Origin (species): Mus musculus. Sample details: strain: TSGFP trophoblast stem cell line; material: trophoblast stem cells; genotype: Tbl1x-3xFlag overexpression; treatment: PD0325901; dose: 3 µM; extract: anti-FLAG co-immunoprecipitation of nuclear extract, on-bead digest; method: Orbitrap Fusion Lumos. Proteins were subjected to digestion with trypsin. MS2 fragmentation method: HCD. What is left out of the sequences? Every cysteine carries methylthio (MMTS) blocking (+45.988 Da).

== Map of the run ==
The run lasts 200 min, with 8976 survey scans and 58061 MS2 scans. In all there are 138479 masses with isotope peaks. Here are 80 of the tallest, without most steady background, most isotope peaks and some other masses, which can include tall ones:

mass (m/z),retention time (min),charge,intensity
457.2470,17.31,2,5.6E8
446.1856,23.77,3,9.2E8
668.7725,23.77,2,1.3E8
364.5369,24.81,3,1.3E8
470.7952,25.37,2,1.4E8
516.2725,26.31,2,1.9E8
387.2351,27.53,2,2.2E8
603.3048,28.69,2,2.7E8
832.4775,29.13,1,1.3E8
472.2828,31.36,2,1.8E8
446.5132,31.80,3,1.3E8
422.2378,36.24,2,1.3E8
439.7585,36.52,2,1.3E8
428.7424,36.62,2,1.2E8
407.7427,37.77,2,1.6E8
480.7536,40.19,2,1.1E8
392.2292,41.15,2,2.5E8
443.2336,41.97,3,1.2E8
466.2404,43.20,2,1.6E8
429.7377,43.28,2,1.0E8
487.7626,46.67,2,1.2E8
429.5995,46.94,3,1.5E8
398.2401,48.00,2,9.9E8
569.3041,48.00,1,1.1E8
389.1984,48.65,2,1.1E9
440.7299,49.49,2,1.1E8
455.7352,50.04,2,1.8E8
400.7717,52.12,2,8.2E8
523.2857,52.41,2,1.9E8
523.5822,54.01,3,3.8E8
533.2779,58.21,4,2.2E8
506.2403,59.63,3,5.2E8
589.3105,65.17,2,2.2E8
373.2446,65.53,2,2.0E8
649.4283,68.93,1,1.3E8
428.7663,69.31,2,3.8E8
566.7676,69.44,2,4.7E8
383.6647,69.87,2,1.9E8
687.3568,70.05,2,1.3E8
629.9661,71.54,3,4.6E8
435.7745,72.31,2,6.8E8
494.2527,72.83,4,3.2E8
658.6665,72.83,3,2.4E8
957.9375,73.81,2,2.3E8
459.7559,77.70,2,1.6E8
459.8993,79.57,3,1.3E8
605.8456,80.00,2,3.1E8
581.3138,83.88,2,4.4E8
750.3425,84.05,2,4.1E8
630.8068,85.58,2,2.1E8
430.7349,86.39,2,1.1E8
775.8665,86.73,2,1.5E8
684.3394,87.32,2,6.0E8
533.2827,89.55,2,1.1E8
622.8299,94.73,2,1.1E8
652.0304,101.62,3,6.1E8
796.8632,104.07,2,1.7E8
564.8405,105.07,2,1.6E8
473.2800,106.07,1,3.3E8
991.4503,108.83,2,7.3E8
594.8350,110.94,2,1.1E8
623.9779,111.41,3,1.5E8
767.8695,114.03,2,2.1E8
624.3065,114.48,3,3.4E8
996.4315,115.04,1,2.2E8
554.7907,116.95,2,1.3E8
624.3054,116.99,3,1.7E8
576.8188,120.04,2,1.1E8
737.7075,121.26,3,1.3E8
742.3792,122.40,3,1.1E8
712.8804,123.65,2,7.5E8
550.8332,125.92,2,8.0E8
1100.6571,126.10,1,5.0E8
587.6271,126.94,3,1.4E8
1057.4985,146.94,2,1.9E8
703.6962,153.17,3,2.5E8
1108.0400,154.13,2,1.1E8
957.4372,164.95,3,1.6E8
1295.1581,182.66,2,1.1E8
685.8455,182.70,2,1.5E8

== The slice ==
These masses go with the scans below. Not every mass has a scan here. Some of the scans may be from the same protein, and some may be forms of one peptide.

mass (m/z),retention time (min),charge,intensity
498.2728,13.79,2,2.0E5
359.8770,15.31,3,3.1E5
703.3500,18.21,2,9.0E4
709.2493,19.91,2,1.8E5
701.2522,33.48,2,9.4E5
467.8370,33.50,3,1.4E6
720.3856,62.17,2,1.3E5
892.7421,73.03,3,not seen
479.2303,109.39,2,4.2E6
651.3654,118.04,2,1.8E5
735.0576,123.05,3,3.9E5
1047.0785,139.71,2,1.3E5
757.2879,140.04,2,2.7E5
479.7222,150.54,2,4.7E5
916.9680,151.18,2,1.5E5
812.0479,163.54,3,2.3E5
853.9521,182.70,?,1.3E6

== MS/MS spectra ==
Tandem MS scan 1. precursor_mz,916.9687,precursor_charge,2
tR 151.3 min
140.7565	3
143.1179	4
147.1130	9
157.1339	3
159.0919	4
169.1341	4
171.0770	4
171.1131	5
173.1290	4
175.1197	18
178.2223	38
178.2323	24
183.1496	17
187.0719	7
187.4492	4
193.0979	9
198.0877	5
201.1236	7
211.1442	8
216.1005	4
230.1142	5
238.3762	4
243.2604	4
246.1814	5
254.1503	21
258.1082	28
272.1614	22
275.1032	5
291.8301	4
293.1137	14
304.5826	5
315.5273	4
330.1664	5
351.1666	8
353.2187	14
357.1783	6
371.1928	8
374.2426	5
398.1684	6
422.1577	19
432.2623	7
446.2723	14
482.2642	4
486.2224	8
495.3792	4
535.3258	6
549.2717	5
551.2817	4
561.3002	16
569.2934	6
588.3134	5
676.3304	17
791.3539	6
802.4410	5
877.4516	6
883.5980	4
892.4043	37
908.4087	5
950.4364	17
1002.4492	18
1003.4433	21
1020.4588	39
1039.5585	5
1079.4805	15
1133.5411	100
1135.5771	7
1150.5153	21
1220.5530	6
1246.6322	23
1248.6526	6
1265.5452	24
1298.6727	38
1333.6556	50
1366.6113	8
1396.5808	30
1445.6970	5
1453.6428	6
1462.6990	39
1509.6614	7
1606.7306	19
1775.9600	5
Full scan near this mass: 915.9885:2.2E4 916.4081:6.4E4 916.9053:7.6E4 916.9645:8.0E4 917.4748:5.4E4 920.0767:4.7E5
Possible sequences:
1. GLTVESILQTDDDTLGR	confident
From: Endonuclease III-like protein 1 (Nthl1, O35980)
Peak labels: 1133.5411: y10; 1333.6556: y12; 1462.6990: y13; 1020.4588: y9; 892.4043: y8; 1246.6322: y11; 272.1614: b3; 254.1503: b3-H2O; 1003.4433: y9-NH3; 175.1197: y1; 1002.4492: y9-H2O; 676.3304: y6; 561.3002: y5; 446.2723: y4; 353.2187: b4-H2O; 201.1236: internal TV; 569.2934: b6-H2O; 791.3539: y7; 1445.6970: y13-NH3; 330.1664: internal TVE; 230.1142: internal QT; 171.1131: b2; 482.2642: b5-H2O; 173.1290: internal TV-CO; 143.1179: a2

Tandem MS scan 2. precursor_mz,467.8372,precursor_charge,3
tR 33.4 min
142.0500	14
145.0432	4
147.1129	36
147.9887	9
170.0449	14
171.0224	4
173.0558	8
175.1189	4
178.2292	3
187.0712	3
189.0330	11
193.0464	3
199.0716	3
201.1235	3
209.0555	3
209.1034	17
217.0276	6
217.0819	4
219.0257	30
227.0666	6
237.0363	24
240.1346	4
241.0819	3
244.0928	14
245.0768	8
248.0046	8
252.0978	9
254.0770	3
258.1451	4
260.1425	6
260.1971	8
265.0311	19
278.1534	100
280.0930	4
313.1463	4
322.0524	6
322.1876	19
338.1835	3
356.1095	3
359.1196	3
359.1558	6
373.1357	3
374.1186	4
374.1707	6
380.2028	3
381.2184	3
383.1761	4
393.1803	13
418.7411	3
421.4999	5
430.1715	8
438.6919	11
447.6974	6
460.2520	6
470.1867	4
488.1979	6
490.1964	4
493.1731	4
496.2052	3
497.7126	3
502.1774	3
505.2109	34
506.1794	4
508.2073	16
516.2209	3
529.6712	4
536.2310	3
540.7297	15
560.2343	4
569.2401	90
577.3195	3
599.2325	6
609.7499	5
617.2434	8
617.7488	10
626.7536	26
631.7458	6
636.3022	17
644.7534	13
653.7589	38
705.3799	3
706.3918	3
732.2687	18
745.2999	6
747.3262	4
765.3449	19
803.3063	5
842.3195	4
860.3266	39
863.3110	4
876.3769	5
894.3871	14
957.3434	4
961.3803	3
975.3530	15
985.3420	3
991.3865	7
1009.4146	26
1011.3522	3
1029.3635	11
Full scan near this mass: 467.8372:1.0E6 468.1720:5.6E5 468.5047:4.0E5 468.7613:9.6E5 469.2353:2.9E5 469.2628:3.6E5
Possible sequences:
1. CDGADEEKDDMK	confident
From: Protein LLP homolog (Llph, Q9D945)
Peak labels: 278.1534: y2; 569.2401: y10(2+); 147.1129: y1; 505.2109: y8(2+); 1009.4146: y8; 626.7536: y11(2+); 237.0363: a2; 265.0311: b2; 765.3449: y6; 636.3022: y5; 508.2073: y4; 540.7297: y9(2+); 244.0928: internal DGA; 894.3871: y7; 393.1803: y3; 438.6919: y7-H2O(2+); 617.7488: y11-H2O(2+); 173.0558: internal DG; 245.0768: internal DE; 488.1979: internal EKDD; 227.0666: internal DE-H2O; 260.1425: y2-H2O; 447.6974: y7(2+); 359.1558: internal KDD; 322.0524: b3; 374.1707: y6-H2O(2+); 876.3769: y7-H2O; 217.0819: internal DE-CO; 240.1346: internal EK-H2O; 490.1964: y4-H2O; 383.1761: y6(2+); 560.2343: y10-H2O(2+); 258.1451: internal EK; 374.1186: internal DEE; 359.1196: internal DGAD; 496.2052: y8-H2O(2+); 373.1357: internal GADE; 356.1095: internal DEE-H2O; 187.0712: internal AD

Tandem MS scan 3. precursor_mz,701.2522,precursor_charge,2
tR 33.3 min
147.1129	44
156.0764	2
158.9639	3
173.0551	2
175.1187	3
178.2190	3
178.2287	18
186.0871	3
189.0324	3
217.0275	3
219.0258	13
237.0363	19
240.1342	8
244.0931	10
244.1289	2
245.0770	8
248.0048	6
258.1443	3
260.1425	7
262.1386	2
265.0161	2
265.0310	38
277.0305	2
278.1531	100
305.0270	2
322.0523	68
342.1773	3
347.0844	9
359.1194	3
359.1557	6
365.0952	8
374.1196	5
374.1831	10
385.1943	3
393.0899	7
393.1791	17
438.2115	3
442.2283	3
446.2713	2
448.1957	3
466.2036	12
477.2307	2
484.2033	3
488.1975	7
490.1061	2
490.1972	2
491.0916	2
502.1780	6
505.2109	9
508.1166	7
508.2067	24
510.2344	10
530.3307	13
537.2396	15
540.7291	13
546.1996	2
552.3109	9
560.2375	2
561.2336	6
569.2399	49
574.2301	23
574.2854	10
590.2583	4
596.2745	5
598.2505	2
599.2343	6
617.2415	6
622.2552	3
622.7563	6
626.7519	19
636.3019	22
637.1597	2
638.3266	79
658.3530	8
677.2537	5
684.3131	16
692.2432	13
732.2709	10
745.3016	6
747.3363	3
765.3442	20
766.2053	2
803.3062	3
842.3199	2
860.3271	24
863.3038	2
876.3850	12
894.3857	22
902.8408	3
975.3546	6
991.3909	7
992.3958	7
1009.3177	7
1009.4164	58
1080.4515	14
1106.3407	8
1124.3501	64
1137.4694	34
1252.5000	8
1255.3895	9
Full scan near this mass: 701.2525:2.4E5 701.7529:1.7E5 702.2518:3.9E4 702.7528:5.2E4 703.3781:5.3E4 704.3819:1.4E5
Same neutral mass as scan 2, at another charge and at about the same time. Recurring here: that scan's y5, y6, y7, y8, y8(2+), y9(2+), y10(2+) and y11(2+).
Possible sequences:
1. CDGADEEKDDMK	confident
From: Protein LLP homolog (Llph, Q9D945)
Peak labels: 278.1531: y2; 322.0523: b3; 1124.3501: b10; 1009.4164: y8; 569.2399: y10(2+); 147.1129: y1; 265.0310: b2; 1137.4694: y10; 508.2067: y4; 636.3019: y5; 894.3857: y7; 765.3442: y6; 626.7519: y11(2+); 237.0363: a2; 393.1791: y3; 1080.4515: y9; 540.7291: y9(2+); 692.2432: parent-H2O(2+); 244.0931: internal DGA; 1255.3895: b11; 505.2109: y8(2+); 245.0770: internal DE; 365.0952: a4; 240.1342: internal EK-H2O; 1252.5000: y11; 1106.3407: b10-H2O; 488.1975: internal EKDD; 1009.3177: b9; 393.0899: b4; 508.1166: b5; 992.3958: y8-NH3; 260.1425: y2-H2O; 359.1557: internal KDD; 374.1196: internal DEE; 359.1194: internal DGAD; 258.1443: internal EK; 747.3363: y6-H2O; 490.1972: y4-H2O; 173.0551: internal DG; 490.1061: b5-H2O; 560.2375: y10-H2O(2+); 766.2053: b7; 244.1289: internal KD; 637.1597: b6

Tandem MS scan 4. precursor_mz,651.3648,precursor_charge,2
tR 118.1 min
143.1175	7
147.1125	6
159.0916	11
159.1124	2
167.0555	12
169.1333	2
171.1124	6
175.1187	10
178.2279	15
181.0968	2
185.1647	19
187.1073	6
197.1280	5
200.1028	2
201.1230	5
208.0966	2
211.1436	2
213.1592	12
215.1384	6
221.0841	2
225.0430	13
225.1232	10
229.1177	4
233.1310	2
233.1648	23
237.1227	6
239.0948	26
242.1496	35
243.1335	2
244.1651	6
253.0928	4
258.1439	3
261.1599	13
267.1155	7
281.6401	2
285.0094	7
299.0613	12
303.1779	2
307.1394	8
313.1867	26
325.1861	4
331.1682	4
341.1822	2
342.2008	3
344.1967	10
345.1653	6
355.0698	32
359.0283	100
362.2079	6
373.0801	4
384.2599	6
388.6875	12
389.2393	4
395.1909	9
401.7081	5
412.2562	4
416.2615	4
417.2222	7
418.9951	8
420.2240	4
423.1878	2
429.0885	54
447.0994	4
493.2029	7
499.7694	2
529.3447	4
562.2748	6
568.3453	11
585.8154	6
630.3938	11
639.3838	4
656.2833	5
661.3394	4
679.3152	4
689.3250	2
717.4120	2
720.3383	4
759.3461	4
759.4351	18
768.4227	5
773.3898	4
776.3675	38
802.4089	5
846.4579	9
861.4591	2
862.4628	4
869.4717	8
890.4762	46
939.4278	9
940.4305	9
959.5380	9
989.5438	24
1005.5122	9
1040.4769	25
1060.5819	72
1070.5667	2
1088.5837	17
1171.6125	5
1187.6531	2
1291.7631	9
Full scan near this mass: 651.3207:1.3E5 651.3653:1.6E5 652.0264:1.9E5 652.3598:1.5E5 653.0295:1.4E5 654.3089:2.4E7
Possible sequences:
1. LQAVMETLIQR	confident
From: AT-rich interactive domain-containing protein 3A (Arid3a, Q62431)
Peak labels: 1060.5819: y9; 890.4762: y7; 242.1496: b2; 313.1867: b3; 989.5438: y8; 759.4351: y6; 630.3938: y5; 225.1232: b2-NH3; 175.1187: y1; 585.8154: y10-H2O(2+); 384.2599: a4; 1171.6125: y10-NH3; 412.2562: b4; 416.2615: y3; 773.3898: b7; 529.3447: y4; 303.1779: y2

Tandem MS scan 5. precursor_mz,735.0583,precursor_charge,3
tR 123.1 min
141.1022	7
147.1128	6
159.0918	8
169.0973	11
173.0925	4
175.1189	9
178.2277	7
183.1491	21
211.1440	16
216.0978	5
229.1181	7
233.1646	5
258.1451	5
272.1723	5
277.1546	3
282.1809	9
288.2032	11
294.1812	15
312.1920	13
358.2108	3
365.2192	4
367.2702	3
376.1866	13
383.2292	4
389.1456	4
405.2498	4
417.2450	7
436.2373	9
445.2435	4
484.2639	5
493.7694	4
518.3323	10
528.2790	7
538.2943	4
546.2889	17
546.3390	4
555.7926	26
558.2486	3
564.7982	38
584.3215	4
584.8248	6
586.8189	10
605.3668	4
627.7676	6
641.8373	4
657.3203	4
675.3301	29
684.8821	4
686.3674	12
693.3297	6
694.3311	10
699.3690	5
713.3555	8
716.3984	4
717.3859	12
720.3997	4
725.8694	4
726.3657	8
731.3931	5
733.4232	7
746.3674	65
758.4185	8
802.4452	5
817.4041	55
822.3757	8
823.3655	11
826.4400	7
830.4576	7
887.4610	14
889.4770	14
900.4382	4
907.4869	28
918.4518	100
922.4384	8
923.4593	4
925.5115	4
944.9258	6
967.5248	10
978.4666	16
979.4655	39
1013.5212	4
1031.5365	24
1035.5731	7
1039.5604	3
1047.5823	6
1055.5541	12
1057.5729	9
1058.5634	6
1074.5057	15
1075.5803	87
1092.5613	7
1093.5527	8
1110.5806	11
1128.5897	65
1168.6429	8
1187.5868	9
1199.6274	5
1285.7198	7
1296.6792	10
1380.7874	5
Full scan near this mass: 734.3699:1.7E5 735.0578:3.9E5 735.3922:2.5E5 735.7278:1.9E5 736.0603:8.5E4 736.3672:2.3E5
Possible sequences:
1. KYLLSQSSPAPLTAAEEELR	confident
From: Twinfilin-1 (Twf1, Q91YR1)
Peak labels: 918.4518: y8; 1075.5803: b10; 1128.5897: y10; 746.3674: y6; 817.4041: y7; 564.7982: y10(2+); 675.3301: y5; 907.4869: b8; 555.7926: y10-H2O(2+); 1031.5365: y9; 183.1491: internal PL-CO; 546.2889: y4; 211.1440: internal PL; 294.1812: b5-H2O(2+); 889.4770: b8-H2O; 312.1920: internal PLT; 169.0973: internal PA; 288.2032: y2; 1110.5806: y10-H2O; 518.3323: b4; 586.8189: b11(2+); 1296.6792: y12; 175.1189: y1; 1057.5729: b10-H2O; 282.1809: internal APL; 733.4232: b6; 141.1022: internal PA-CO; 1285.7198: b12; 417.2450: y3; 528.2790: y4-H2O; 1047.5823: a10; 1199.6274: y11; 802.4452: b7-H2O; 216.0978: internal SQ; 538.2943: b10(2+); 900.4382: y8-H2O; 445.2435: b8-H2O(2+); 684.8821: b13-H2O(2+); 173.0925: internal TA; 405.2498: b3; 657.3203: y5-H2O; 383.2292: internal APLT; 716.3984: b6-NH3; 605.3668: b5; 720.3997: b14-H2O(2+); 1013.5212: y9-H2O; 493.7694: b9-H2O(2+); 358.2108: b6-H2O(2+); 277.1546: internal YL

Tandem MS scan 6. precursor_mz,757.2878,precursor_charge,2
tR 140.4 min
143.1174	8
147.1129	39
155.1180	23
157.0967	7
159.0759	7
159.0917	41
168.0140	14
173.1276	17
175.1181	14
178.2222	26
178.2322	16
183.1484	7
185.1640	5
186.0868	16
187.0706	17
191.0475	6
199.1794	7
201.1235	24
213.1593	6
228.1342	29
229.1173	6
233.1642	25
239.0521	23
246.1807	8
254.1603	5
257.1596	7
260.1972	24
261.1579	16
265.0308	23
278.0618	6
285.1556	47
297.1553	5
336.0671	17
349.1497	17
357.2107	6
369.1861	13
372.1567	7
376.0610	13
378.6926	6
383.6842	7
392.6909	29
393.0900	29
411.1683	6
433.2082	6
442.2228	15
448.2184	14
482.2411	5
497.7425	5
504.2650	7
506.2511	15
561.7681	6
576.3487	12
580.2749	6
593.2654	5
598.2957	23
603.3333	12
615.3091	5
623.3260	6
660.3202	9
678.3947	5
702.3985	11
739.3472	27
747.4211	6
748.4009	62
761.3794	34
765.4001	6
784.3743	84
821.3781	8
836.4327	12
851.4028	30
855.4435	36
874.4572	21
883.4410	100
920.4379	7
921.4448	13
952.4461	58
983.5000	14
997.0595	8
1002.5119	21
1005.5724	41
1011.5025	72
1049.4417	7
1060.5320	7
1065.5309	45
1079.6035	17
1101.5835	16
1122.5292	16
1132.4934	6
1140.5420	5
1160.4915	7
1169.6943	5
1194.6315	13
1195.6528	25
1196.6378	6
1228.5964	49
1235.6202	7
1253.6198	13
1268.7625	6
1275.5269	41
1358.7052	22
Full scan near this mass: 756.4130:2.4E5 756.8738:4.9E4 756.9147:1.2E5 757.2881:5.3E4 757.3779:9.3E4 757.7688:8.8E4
Possible sequences: not identified

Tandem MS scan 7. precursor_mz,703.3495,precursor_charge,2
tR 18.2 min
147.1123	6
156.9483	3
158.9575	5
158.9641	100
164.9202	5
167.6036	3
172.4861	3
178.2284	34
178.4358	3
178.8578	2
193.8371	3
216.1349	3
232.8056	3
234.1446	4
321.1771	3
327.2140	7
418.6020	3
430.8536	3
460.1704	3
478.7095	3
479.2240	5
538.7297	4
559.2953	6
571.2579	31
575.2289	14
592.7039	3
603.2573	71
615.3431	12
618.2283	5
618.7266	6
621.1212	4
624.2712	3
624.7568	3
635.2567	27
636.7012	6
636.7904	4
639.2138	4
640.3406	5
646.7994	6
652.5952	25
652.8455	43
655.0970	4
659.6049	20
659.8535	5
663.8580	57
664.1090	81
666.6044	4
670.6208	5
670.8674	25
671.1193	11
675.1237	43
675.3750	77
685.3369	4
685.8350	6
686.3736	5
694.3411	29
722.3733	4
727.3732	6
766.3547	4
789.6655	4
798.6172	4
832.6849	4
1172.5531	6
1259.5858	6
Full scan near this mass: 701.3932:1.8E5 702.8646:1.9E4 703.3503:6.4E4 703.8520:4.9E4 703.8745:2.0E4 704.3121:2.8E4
Possible sequences:
1. RAVPSESPSSSSSK	fairly confident
From: General transcription factor IIE subunit 2 (Gtf2e2, Q9D902)
Peak labels: 694.3411: parent-H2O(2+); 327.2140: b3; 727.3732: b7; 1259.5858: b13; 147.1123: y1; 1172.5531: b12; 640.3406: b6; 234.1446: y2; 766.3547: y8; 321.1771: y3; 216.1349: y2-H2O

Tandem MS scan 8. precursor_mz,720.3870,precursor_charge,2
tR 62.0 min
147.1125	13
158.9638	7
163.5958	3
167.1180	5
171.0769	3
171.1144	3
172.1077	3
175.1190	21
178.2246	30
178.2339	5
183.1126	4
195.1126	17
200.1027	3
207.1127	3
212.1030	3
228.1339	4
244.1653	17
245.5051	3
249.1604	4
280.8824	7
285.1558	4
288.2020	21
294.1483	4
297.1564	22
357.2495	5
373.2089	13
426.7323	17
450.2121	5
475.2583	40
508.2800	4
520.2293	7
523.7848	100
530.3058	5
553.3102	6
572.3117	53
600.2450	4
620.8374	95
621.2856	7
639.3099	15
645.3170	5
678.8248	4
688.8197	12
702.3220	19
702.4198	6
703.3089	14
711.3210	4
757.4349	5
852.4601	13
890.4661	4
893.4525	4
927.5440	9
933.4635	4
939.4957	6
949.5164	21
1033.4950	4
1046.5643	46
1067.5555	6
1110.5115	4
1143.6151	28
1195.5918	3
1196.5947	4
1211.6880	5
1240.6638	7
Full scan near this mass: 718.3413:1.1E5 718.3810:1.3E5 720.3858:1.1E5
Possible sequences:
1. QAPPPPPPEPTGVR	fairly confident
From: AT-rich interactive domain-containing protein 3A (Arid3a, Q62431)
Peak labels: 523.7848: y10(2+); 620.8374: y12(2+); 572.3117: y11(2+); 1046.5643: y10; 475.2583: y9(2+); 1143.6151: y11; 297.1564: b3; 175.1190: y1; 949.5164: y9; 426.7323: y8(2+); 195.1126: internal PP; 852.4601: y8; 1240.6638: y12; 167.1180: internal PP-CO; 893.4525: b9-H2O; 200.1027: b2; 172.1077: a2

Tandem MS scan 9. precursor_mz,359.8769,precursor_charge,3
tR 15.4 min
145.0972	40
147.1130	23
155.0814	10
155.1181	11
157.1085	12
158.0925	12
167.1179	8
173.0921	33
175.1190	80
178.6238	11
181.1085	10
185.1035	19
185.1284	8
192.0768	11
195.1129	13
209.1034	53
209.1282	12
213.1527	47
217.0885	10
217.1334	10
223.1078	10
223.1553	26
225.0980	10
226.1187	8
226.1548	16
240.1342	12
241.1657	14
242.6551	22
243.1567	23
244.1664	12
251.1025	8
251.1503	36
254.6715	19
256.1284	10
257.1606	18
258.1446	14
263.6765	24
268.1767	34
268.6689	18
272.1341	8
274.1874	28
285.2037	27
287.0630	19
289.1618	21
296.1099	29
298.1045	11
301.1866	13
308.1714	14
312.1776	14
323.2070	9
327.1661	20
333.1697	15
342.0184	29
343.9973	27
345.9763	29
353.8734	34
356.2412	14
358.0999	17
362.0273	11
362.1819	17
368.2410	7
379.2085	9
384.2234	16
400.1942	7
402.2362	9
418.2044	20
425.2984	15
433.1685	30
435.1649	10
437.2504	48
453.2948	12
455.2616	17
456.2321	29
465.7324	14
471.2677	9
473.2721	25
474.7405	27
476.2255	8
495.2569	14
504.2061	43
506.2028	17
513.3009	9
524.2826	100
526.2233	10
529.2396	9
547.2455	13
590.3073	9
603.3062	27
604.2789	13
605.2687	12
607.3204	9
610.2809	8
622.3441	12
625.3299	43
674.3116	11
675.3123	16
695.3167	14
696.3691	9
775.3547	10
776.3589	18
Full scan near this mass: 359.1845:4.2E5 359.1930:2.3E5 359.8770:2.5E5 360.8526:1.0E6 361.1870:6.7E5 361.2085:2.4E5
Possible sequences:
1. RKPATSYVR	confident
From: Large ribosomal subunit protein eL28 (Rpl28, P41105)
Peak labels: 524.2826: y4; 175.1190: y1; 437.2504: y3; 625.3299: y5; 353.8734: parent-H2O(3+); 268.1767: b2-NH3; 274.1874: y2; 285.2037: b2; 257.1606: y2-NH3; 268.6689: b5-H2O(2+); 425.2984: a4; 453.2948: b4; 157.1085: y1-H2O; 158.0925: y1-NH3; 696.3691: y6; 607.3204: y5-H2O

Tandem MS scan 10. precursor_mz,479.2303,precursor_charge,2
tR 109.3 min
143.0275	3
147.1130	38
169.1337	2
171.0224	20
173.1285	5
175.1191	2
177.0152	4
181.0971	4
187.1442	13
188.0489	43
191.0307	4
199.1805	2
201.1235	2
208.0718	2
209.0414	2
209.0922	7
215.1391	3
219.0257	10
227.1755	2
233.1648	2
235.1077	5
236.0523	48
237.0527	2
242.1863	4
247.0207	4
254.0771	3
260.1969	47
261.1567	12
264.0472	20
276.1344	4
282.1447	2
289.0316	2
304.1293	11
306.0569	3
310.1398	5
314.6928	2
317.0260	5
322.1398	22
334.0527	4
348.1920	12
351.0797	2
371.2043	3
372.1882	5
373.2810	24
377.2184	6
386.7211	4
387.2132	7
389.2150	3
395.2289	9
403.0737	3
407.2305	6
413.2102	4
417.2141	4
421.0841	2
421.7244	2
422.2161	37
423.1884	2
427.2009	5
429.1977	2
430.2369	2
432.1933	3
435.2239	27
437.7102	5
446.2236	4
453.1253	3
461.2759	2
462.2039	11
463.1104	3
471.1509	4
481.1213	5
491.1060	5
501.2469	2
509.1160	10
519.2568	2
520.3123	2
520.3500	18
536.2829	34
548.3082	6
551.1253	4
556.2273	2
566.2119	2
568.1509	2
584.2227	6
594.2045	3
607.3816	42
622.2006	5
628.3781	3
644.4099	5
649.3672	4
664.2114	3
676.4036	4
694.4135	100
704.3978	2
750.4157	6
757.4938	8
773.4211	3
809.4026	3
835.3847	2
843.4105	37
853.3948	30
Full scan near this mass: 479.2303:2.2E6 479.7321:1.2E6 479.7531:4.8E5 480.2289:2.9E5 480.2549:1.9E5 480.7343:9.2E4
Possible sequences:
1. NCSSFLIK	confident
From: Large ribosomal subunit protein eL28 (Rpl28, P41105)
Peak labels: 694.4135: y6; 236.0523: a2; 260.1969: y2; 607.3816: y5; 147.1130: y1; 843.4105: y7; 435.2239: internal SSFL; 373.2810: y3; 322.1398: internal SSF; 264.0472: b2; 520.3500: y4; 348.1920: internal SFL; 304.1293: internal SSF-H2O; 235.1077: internal SF; 247.0207: b2-NH3; 242.1863: y2-H2O; 334.0527: b3-NH3; 676.4036: y6-H2O; 199.1805: internal LI-CO; 568.1509: b5-NH3; 351.0797: b3; 227.1755: internal LI; 461.2759: internal SFLI; 421.0841: b4-NH3

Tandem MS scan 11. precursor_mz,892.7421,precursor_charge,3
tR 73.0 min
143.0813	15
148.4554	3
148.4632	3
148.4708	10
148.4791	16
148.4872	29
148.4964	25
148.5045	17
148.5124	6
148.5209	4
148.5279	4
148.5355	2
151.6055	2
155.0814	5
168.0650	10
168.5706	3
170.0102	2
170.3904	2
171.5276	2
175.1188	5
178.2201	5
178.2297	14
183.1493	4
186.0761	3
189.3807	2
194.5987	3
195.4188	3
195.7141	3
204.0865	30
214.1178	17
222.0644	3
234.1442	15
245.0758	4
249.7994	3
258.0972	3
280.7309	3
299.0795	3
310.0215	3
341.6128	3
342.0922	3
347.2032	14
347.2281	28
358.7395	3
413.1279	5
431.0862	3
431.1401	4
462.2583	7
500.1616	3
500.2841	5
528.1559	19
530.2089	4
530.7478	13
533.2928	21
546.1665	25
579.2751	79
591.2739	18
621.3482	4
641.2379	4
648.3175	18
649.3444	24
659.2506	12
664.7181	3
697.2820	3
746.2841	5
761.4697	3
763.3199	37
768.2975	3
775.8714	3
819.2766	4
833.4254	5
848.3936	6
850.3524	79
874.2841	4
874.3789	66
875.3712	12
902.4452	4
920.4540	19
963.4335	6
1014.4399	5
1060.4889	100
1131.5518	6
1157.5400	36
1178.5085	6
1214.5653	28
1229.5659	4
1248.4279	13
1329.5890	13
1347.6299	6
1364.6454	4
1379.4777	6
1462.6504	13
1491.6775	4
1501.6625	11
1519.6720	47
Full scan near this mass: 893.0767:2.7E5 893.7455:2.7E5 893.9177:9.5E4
Possible sequences:
1. AAAAGLGHPSSPGGSEDGPPISGDEDTAR	confident
From: AT-rich interactive domain-containing protein 3A (Arid3a, Q62431)
Peak labels: 1060.4889: y10; 579.2751: y11(2+); 850.3524: y8; 1519.6720: b18; 763.3199: y7; 1157.5400: y11; 1214.5653: y12; 649.3444: b8; 920.4540: b11; 591.2739: y5; 214.1178: b3; 143.0813: b2; 347.2032: y3; 530.7478: y10(2+); 1462.6504: b17; 1329.5890: y13; 1501.6625: b18-H2O; 1131.5518: b14; 963.4335: y9; 848.3936: b20-H2O(2+); 1347.6299: b16; 1014.4399: y21(2+); 155.0814: internal PG; 833.4254: b10; 175.1188: y1; 621.3482: a8; 902.4452: b11-H2O; 245.0758: internal ED; 1491.6775: a18

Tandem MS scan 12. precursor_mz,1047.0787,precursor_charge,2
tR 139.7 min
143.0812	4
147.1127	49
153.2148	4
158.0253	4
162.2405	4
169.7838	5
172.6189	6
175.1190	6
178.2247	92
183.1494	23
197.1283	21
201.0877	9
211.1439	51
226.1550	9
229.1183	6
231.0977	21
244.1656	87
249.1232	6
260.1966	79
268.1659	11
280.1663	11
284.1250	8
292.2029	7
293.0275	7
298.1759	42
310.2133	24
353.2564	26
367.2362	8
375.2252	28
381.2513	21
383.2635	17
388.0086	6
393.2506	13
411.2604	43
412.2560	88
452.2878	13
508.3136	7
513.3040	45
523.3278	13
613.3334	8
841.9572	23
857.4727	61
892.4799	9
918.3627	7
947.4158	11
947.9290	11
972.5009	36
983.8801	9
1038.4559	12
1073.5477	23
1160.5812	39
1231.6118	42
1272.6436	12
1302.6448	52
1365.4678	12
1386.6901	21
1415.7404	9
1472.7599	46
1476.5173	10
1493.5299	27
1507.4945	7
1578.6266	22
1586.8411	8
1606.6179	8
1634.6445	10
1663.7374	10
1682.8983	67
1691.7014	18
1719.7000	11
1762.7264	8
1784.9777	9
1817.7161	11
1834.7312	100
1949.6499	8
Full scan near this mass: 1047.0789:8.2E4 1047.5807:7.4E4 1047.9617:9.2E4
Possible sequences:
1. LPVTPLGLAASTN(+0.98)GSSITPAPK	confident
From: AT-rich interactive domain-containing protein 3A (Arid3a, Q62431)
Peak labels: 412.2560: y4; 244.1656: y2; 1682.8983: y18; 857.4727: y9; 1302.6448: y14; 211.1439: b2; 147.1127: y1; 1472.7599: y16; 513.3040: y5; 411.2604: b4; 298.1759: y3-NH3; 1231.6118: y13; 1160.5812: y12; 972.5009: y10; 310.2133: b3; 841.9572: y18(2+); 1073.5477: y11; 183.1494: a2; 197.1283: internal PV; 381.2513: internal PLGL; 383.2635: a4; 523.3278: internal PLGLAA; 452.2878: internal PLGLA; 393.2506: b4-H2O; 268.1659: internal PLG; 1415.7404: y15; 892.4799: y19(2+); 226.1550: y2-H2O; 508.3136: b5; 292.2029: b3-H2O; 143.0812: internal AA

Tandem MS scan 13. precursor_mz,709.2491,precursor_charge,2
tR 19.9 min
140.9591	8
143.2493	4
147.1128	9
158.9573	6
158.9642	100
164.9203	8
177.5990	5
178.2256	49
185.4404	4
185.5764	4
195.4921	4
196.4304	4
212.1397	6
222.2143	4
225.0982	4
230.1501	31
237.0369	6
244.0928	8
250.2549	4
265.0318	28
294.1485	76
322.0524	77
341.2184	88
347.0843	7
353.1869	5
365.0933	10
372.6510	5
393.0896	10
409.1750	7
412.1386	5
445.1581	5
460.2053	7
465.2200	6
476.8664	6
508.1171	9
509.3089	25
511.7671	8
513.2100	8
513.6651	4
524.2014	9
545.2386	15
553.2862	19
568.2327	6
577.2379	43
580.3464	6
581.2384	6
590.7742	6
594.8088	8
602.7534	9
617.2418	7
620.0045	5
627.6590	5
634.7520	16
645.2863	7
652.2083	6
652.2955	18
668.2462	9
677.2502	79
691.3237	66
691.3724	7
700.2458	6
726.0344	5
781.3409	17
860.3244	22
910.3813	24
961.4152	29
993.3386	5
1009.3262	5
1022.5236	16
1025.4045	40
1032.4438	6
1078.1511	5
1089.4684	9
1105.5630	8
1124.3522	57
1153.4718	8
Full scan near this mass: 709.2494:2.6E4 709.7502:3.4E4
Relative to scan 3, this peptide measures about 15.99 Da heavier. Recurring here: that scan's b2, b3, b4, b5, b9, b10 and y1. Moved by the same mass: scan 3's y2 to 294.1485, y3 to 409.1750, y4 to 524.2014, y5 to 652.2955, y6 to 781.3409.
Possible sequences:
1. CDGADEEKDDM(+15.99)K	confident
From: Protein LLP homolog (Llph, Q9D945)
Peak labels: 677.2502: parent-CH4SO(2+); 322.0524: b3; 294.1485: y2; 1124.3522: b10; 577.2379: y10(2+); 1025.4045: y8; 230.1501: y2-CH4SO; 961.4152: y8-CH4SO; 265.0318: b2; 910.3813: y7; 652.2955: y5; 781.3409: y6; 634.7520: y11(2+); 545.2386: y10-CH4SO(2+); 365.0933: a4; 393.0896: b4; 1089.4684: y10-CH4SO; 602.7534: y11-CH4SO(2+); 524.2014: y4; 508.1171: b5; 147.1128: y1; 1153.4718: y10; 513.2100: y8(2+); 244.0928: internal DGA; 409.1750: y3; 460.2053: y4-CH4SO; 237.0369: a2; 700.2458: parent-H2O(2+); 1032.4438: y9-CH4SO; 568.2327: y10-H2O(2+); 1009.3262: b9; 445.1581: internal ADEE

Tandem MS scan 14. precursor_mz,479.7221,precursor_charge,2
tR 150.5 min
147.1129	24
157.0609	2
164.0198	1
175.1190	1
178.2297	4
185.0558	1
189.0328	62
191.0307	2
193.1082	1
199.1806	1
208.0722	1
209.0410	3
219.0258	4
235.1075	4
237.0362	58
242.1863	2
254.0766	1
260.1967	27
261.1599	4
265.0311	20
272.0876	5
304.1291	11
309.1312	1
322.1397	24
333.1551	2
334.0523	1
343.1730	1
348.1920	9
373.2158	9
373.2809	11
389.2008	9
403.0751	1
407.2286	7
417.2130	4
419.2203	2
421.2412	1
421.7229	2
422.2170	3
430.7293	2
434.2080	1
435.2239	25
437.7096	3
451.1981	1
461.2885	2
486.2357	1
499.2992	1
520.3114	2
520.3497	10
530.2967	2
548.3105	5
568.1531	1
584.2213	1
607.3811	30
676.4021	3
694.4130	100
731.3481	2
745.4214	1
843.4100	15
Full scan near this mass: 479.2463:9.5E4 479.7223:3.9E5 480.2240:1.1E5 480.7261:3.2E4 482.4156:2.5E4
Compared with scan 10, the neutral mass is about 0.98 Da heavier. The peaks in common include scan 10's y1, y2, y3, y4, y5, y6 and y7. Moved by the same mass: scan 10's b2 to 265.0311.
Possible sequences:
1. N(+0.98)CSSFLIK	confident
From: Large ribosomal subunit protein eL28 (Rpl28, P41105)
Peak labels: 694.4130: y6; 237.0362: a2; 607.3811: y5; 260.1967: y2; 435.2239: internal SSFL; 147.1129: y1; 322.1397: internal SSF; 265.0311: b2; 843.4100: y7; 304.1291: internal SSF-H2O; 373.2809: y3; 520.3497: y4; 348.1920: internal SFL; 235.1075: internal SF; 261.1599: internal FL; 676.4021: y6-H2O; 242.1863: y2-H2O; 568.1531: b5-H2O; 334.0523: b3-H2O

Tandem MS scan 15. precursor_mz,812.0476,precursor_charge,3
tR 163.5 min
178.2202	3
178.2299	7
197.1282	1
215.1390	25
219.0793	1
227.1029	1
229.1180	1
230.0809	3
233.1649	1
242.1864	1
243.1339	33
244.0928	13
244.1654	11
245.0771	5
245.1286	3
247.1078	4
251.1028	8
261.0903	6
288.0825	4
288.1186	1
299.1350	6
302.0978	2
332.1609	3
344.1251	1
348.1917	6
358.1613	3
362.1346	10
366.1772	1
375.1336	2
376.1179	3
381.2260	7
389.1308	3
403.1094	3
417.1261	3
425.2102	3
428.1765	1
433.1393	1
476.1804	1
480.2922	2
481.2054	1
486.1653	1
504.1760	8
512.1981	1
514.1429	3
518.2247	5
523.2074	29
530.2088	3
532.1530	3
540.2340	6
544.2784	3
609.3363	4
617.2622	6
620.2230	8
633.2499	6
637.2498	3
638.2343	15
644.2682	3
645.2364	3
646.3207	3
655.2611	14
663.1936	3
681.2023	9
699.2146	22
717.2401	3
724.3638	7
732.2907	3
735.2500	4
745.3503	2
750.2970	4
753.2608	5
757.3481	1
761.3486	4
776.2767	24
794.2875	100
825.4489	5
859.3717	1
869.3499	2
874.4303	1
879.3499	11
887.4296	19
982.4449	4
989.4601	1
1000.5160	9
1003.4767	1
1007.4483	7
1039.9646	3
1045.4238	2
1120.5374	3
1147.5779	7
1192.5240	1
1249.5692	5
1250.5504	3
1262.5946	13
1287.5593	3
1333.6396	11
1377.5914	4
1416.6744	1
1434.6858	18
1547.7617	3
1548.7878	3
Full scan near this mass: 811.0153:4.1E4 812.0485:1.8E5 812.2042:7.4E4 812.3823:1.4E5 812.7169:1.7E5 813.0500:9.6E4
Possible sequences:
1. IEIDN(+0.98)GDELTADFLYDEVHPK	fairly confident
From: Twinfilin-1 (Twf1, Q91YR1)
Peak labels: 243.1339: b2; 215.1390: a2; 887.4296: y7; 1434.6858: y12; 1262.5946: y10; 244.1654: y2; 1333.6396: y11; 1000.5160: y8; 1147.5779: y9; 724.3638: y6; 381.2260: y3; 982.4449: y17(2+); 288.0825: internal DN(+0.98)G; 609.3363: y5; 403.1094: internal DN(+0.98)GD; 417.1261: internal N(+0.98)GDE; 1547.7617: y13; 1039.9646: y18(2+); 1287.5593: b12; 358.1613: internal EID; 480.2922: y4; 869.3499: b8-H2O; 302.0978: internal GDE; 1416.6744: y12-H2O; 366.1772: internal EVH; 288.1186: internal TAD; 481.2054: internal DEVH

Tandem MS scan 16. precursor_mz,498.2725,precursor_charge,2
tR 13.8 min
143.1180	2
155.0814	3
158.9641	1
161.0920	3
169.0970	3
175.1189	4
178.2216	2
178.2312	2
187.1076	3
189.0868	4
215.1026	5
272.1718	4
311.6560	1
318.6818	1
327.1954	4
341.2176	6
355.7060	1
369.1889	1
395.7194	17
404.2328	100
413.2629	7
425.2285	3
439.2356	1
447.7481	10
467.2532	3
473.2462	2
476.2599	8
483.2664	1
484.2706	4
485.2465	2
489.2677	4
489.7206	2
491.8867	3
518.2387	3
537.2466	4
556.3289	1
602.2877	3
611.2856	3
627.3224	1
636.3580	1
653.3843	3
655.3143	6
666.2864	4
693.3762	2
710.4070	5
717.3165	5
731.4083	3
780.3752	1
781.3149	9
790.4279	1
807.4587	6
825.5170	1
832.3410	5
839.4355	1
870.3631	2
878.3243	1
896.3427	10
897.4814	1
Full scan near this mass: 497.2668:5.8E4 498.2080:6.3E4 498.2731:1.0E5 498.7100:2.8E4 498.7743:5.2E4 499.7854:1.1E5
Possible sequences:
1. TSPGPAGRPR	confident
From: NOC2 like nucleolar associated transcriptional repressor (Noc2l, J3QK52)
Peak labels: 404.2328: y8(2+); 395.7194: y8-NH3(2+); 447.7481: y9(2+); 807.4587: y8; 710.4070: y7; 327.1954: y6(2+); 489.2677: parent-H2O(2+); 189.0868: b2; 175.1189: y1; 272.1718: y2; 169.0970: internal PA; 161.0920: a2; 155.0814: internal PG; 653.3843: y6; 693.3762: y7-NH3; 636.3580: y6-NH3; 790.4279: y8-NH3; 318.6818: y6-NH3(2+); 355.7060: y7(2+); 556.3289: y5; 439.2356: y9-NH3(2+)

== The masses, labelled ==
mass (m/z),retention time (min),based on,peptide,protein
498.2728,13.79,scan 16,TSPGPAGRPR,Noc2l
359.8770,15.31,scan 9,RKPATSYVR,Rpl28
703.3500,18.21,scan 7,RAVPSESPSSSSSK,Gtf2e2
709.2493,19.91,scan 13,CDGADEEKDDM(+15.99)K,Llph
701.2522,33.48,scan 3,CDGADEEKDDMK,Llph
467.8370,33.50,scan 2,CDGADEEKDDMK,Llph
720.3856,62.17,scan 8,QAPPPPPPEPTGVR,Arid3a
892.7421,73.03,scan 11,AAAAGLGHPSSPGGSEDGPPISGDEDTAR,Arid3a
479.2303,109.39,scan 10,NCSSFLIK,Rpl28
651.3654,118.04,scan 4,LQAVMETLIQR,Arid3a
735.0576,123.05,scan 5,KYLLSQSSPAPLTAAEEELR,Twf1
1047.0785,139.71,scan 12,LPVTPLGLAASTN(+0.98)GSSITPAPK,Arid3a
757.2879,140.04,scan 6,no label,-
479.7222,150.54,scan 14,N(+0.98)CSSFLIK,Rpl28
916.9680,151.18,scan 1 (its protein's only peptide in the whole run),GLTVESILQTDDDTLGR,Nthl1 (rests on one peptide)
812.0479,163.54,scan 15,IEIDN(+0.98)GDELTADFLYDEVHPK,Twf1
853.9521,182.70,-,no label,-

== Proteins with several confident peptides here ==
- Scans 4, 8, 11 and 12: 4 peptides of AT-rich interactive domain-containing protein 3A (Arid3a, Q62431). These scans cover residues 3-13, 25-38, 68-96 and 380-401 of its 601 residues.
- Scans 5 and 15: 2 peptides of Twinfilin-1 (Twf1, Q91YR1). These scans cover residues 136-155 and 295-315 of its 350 residues.
- Scans 9, 10 and 14: 2 peptides of Large ribosomal subunit protein eL28 (Rpl28, P41105). These scans cover residues 12-19 and 71-79 of its 137 residues.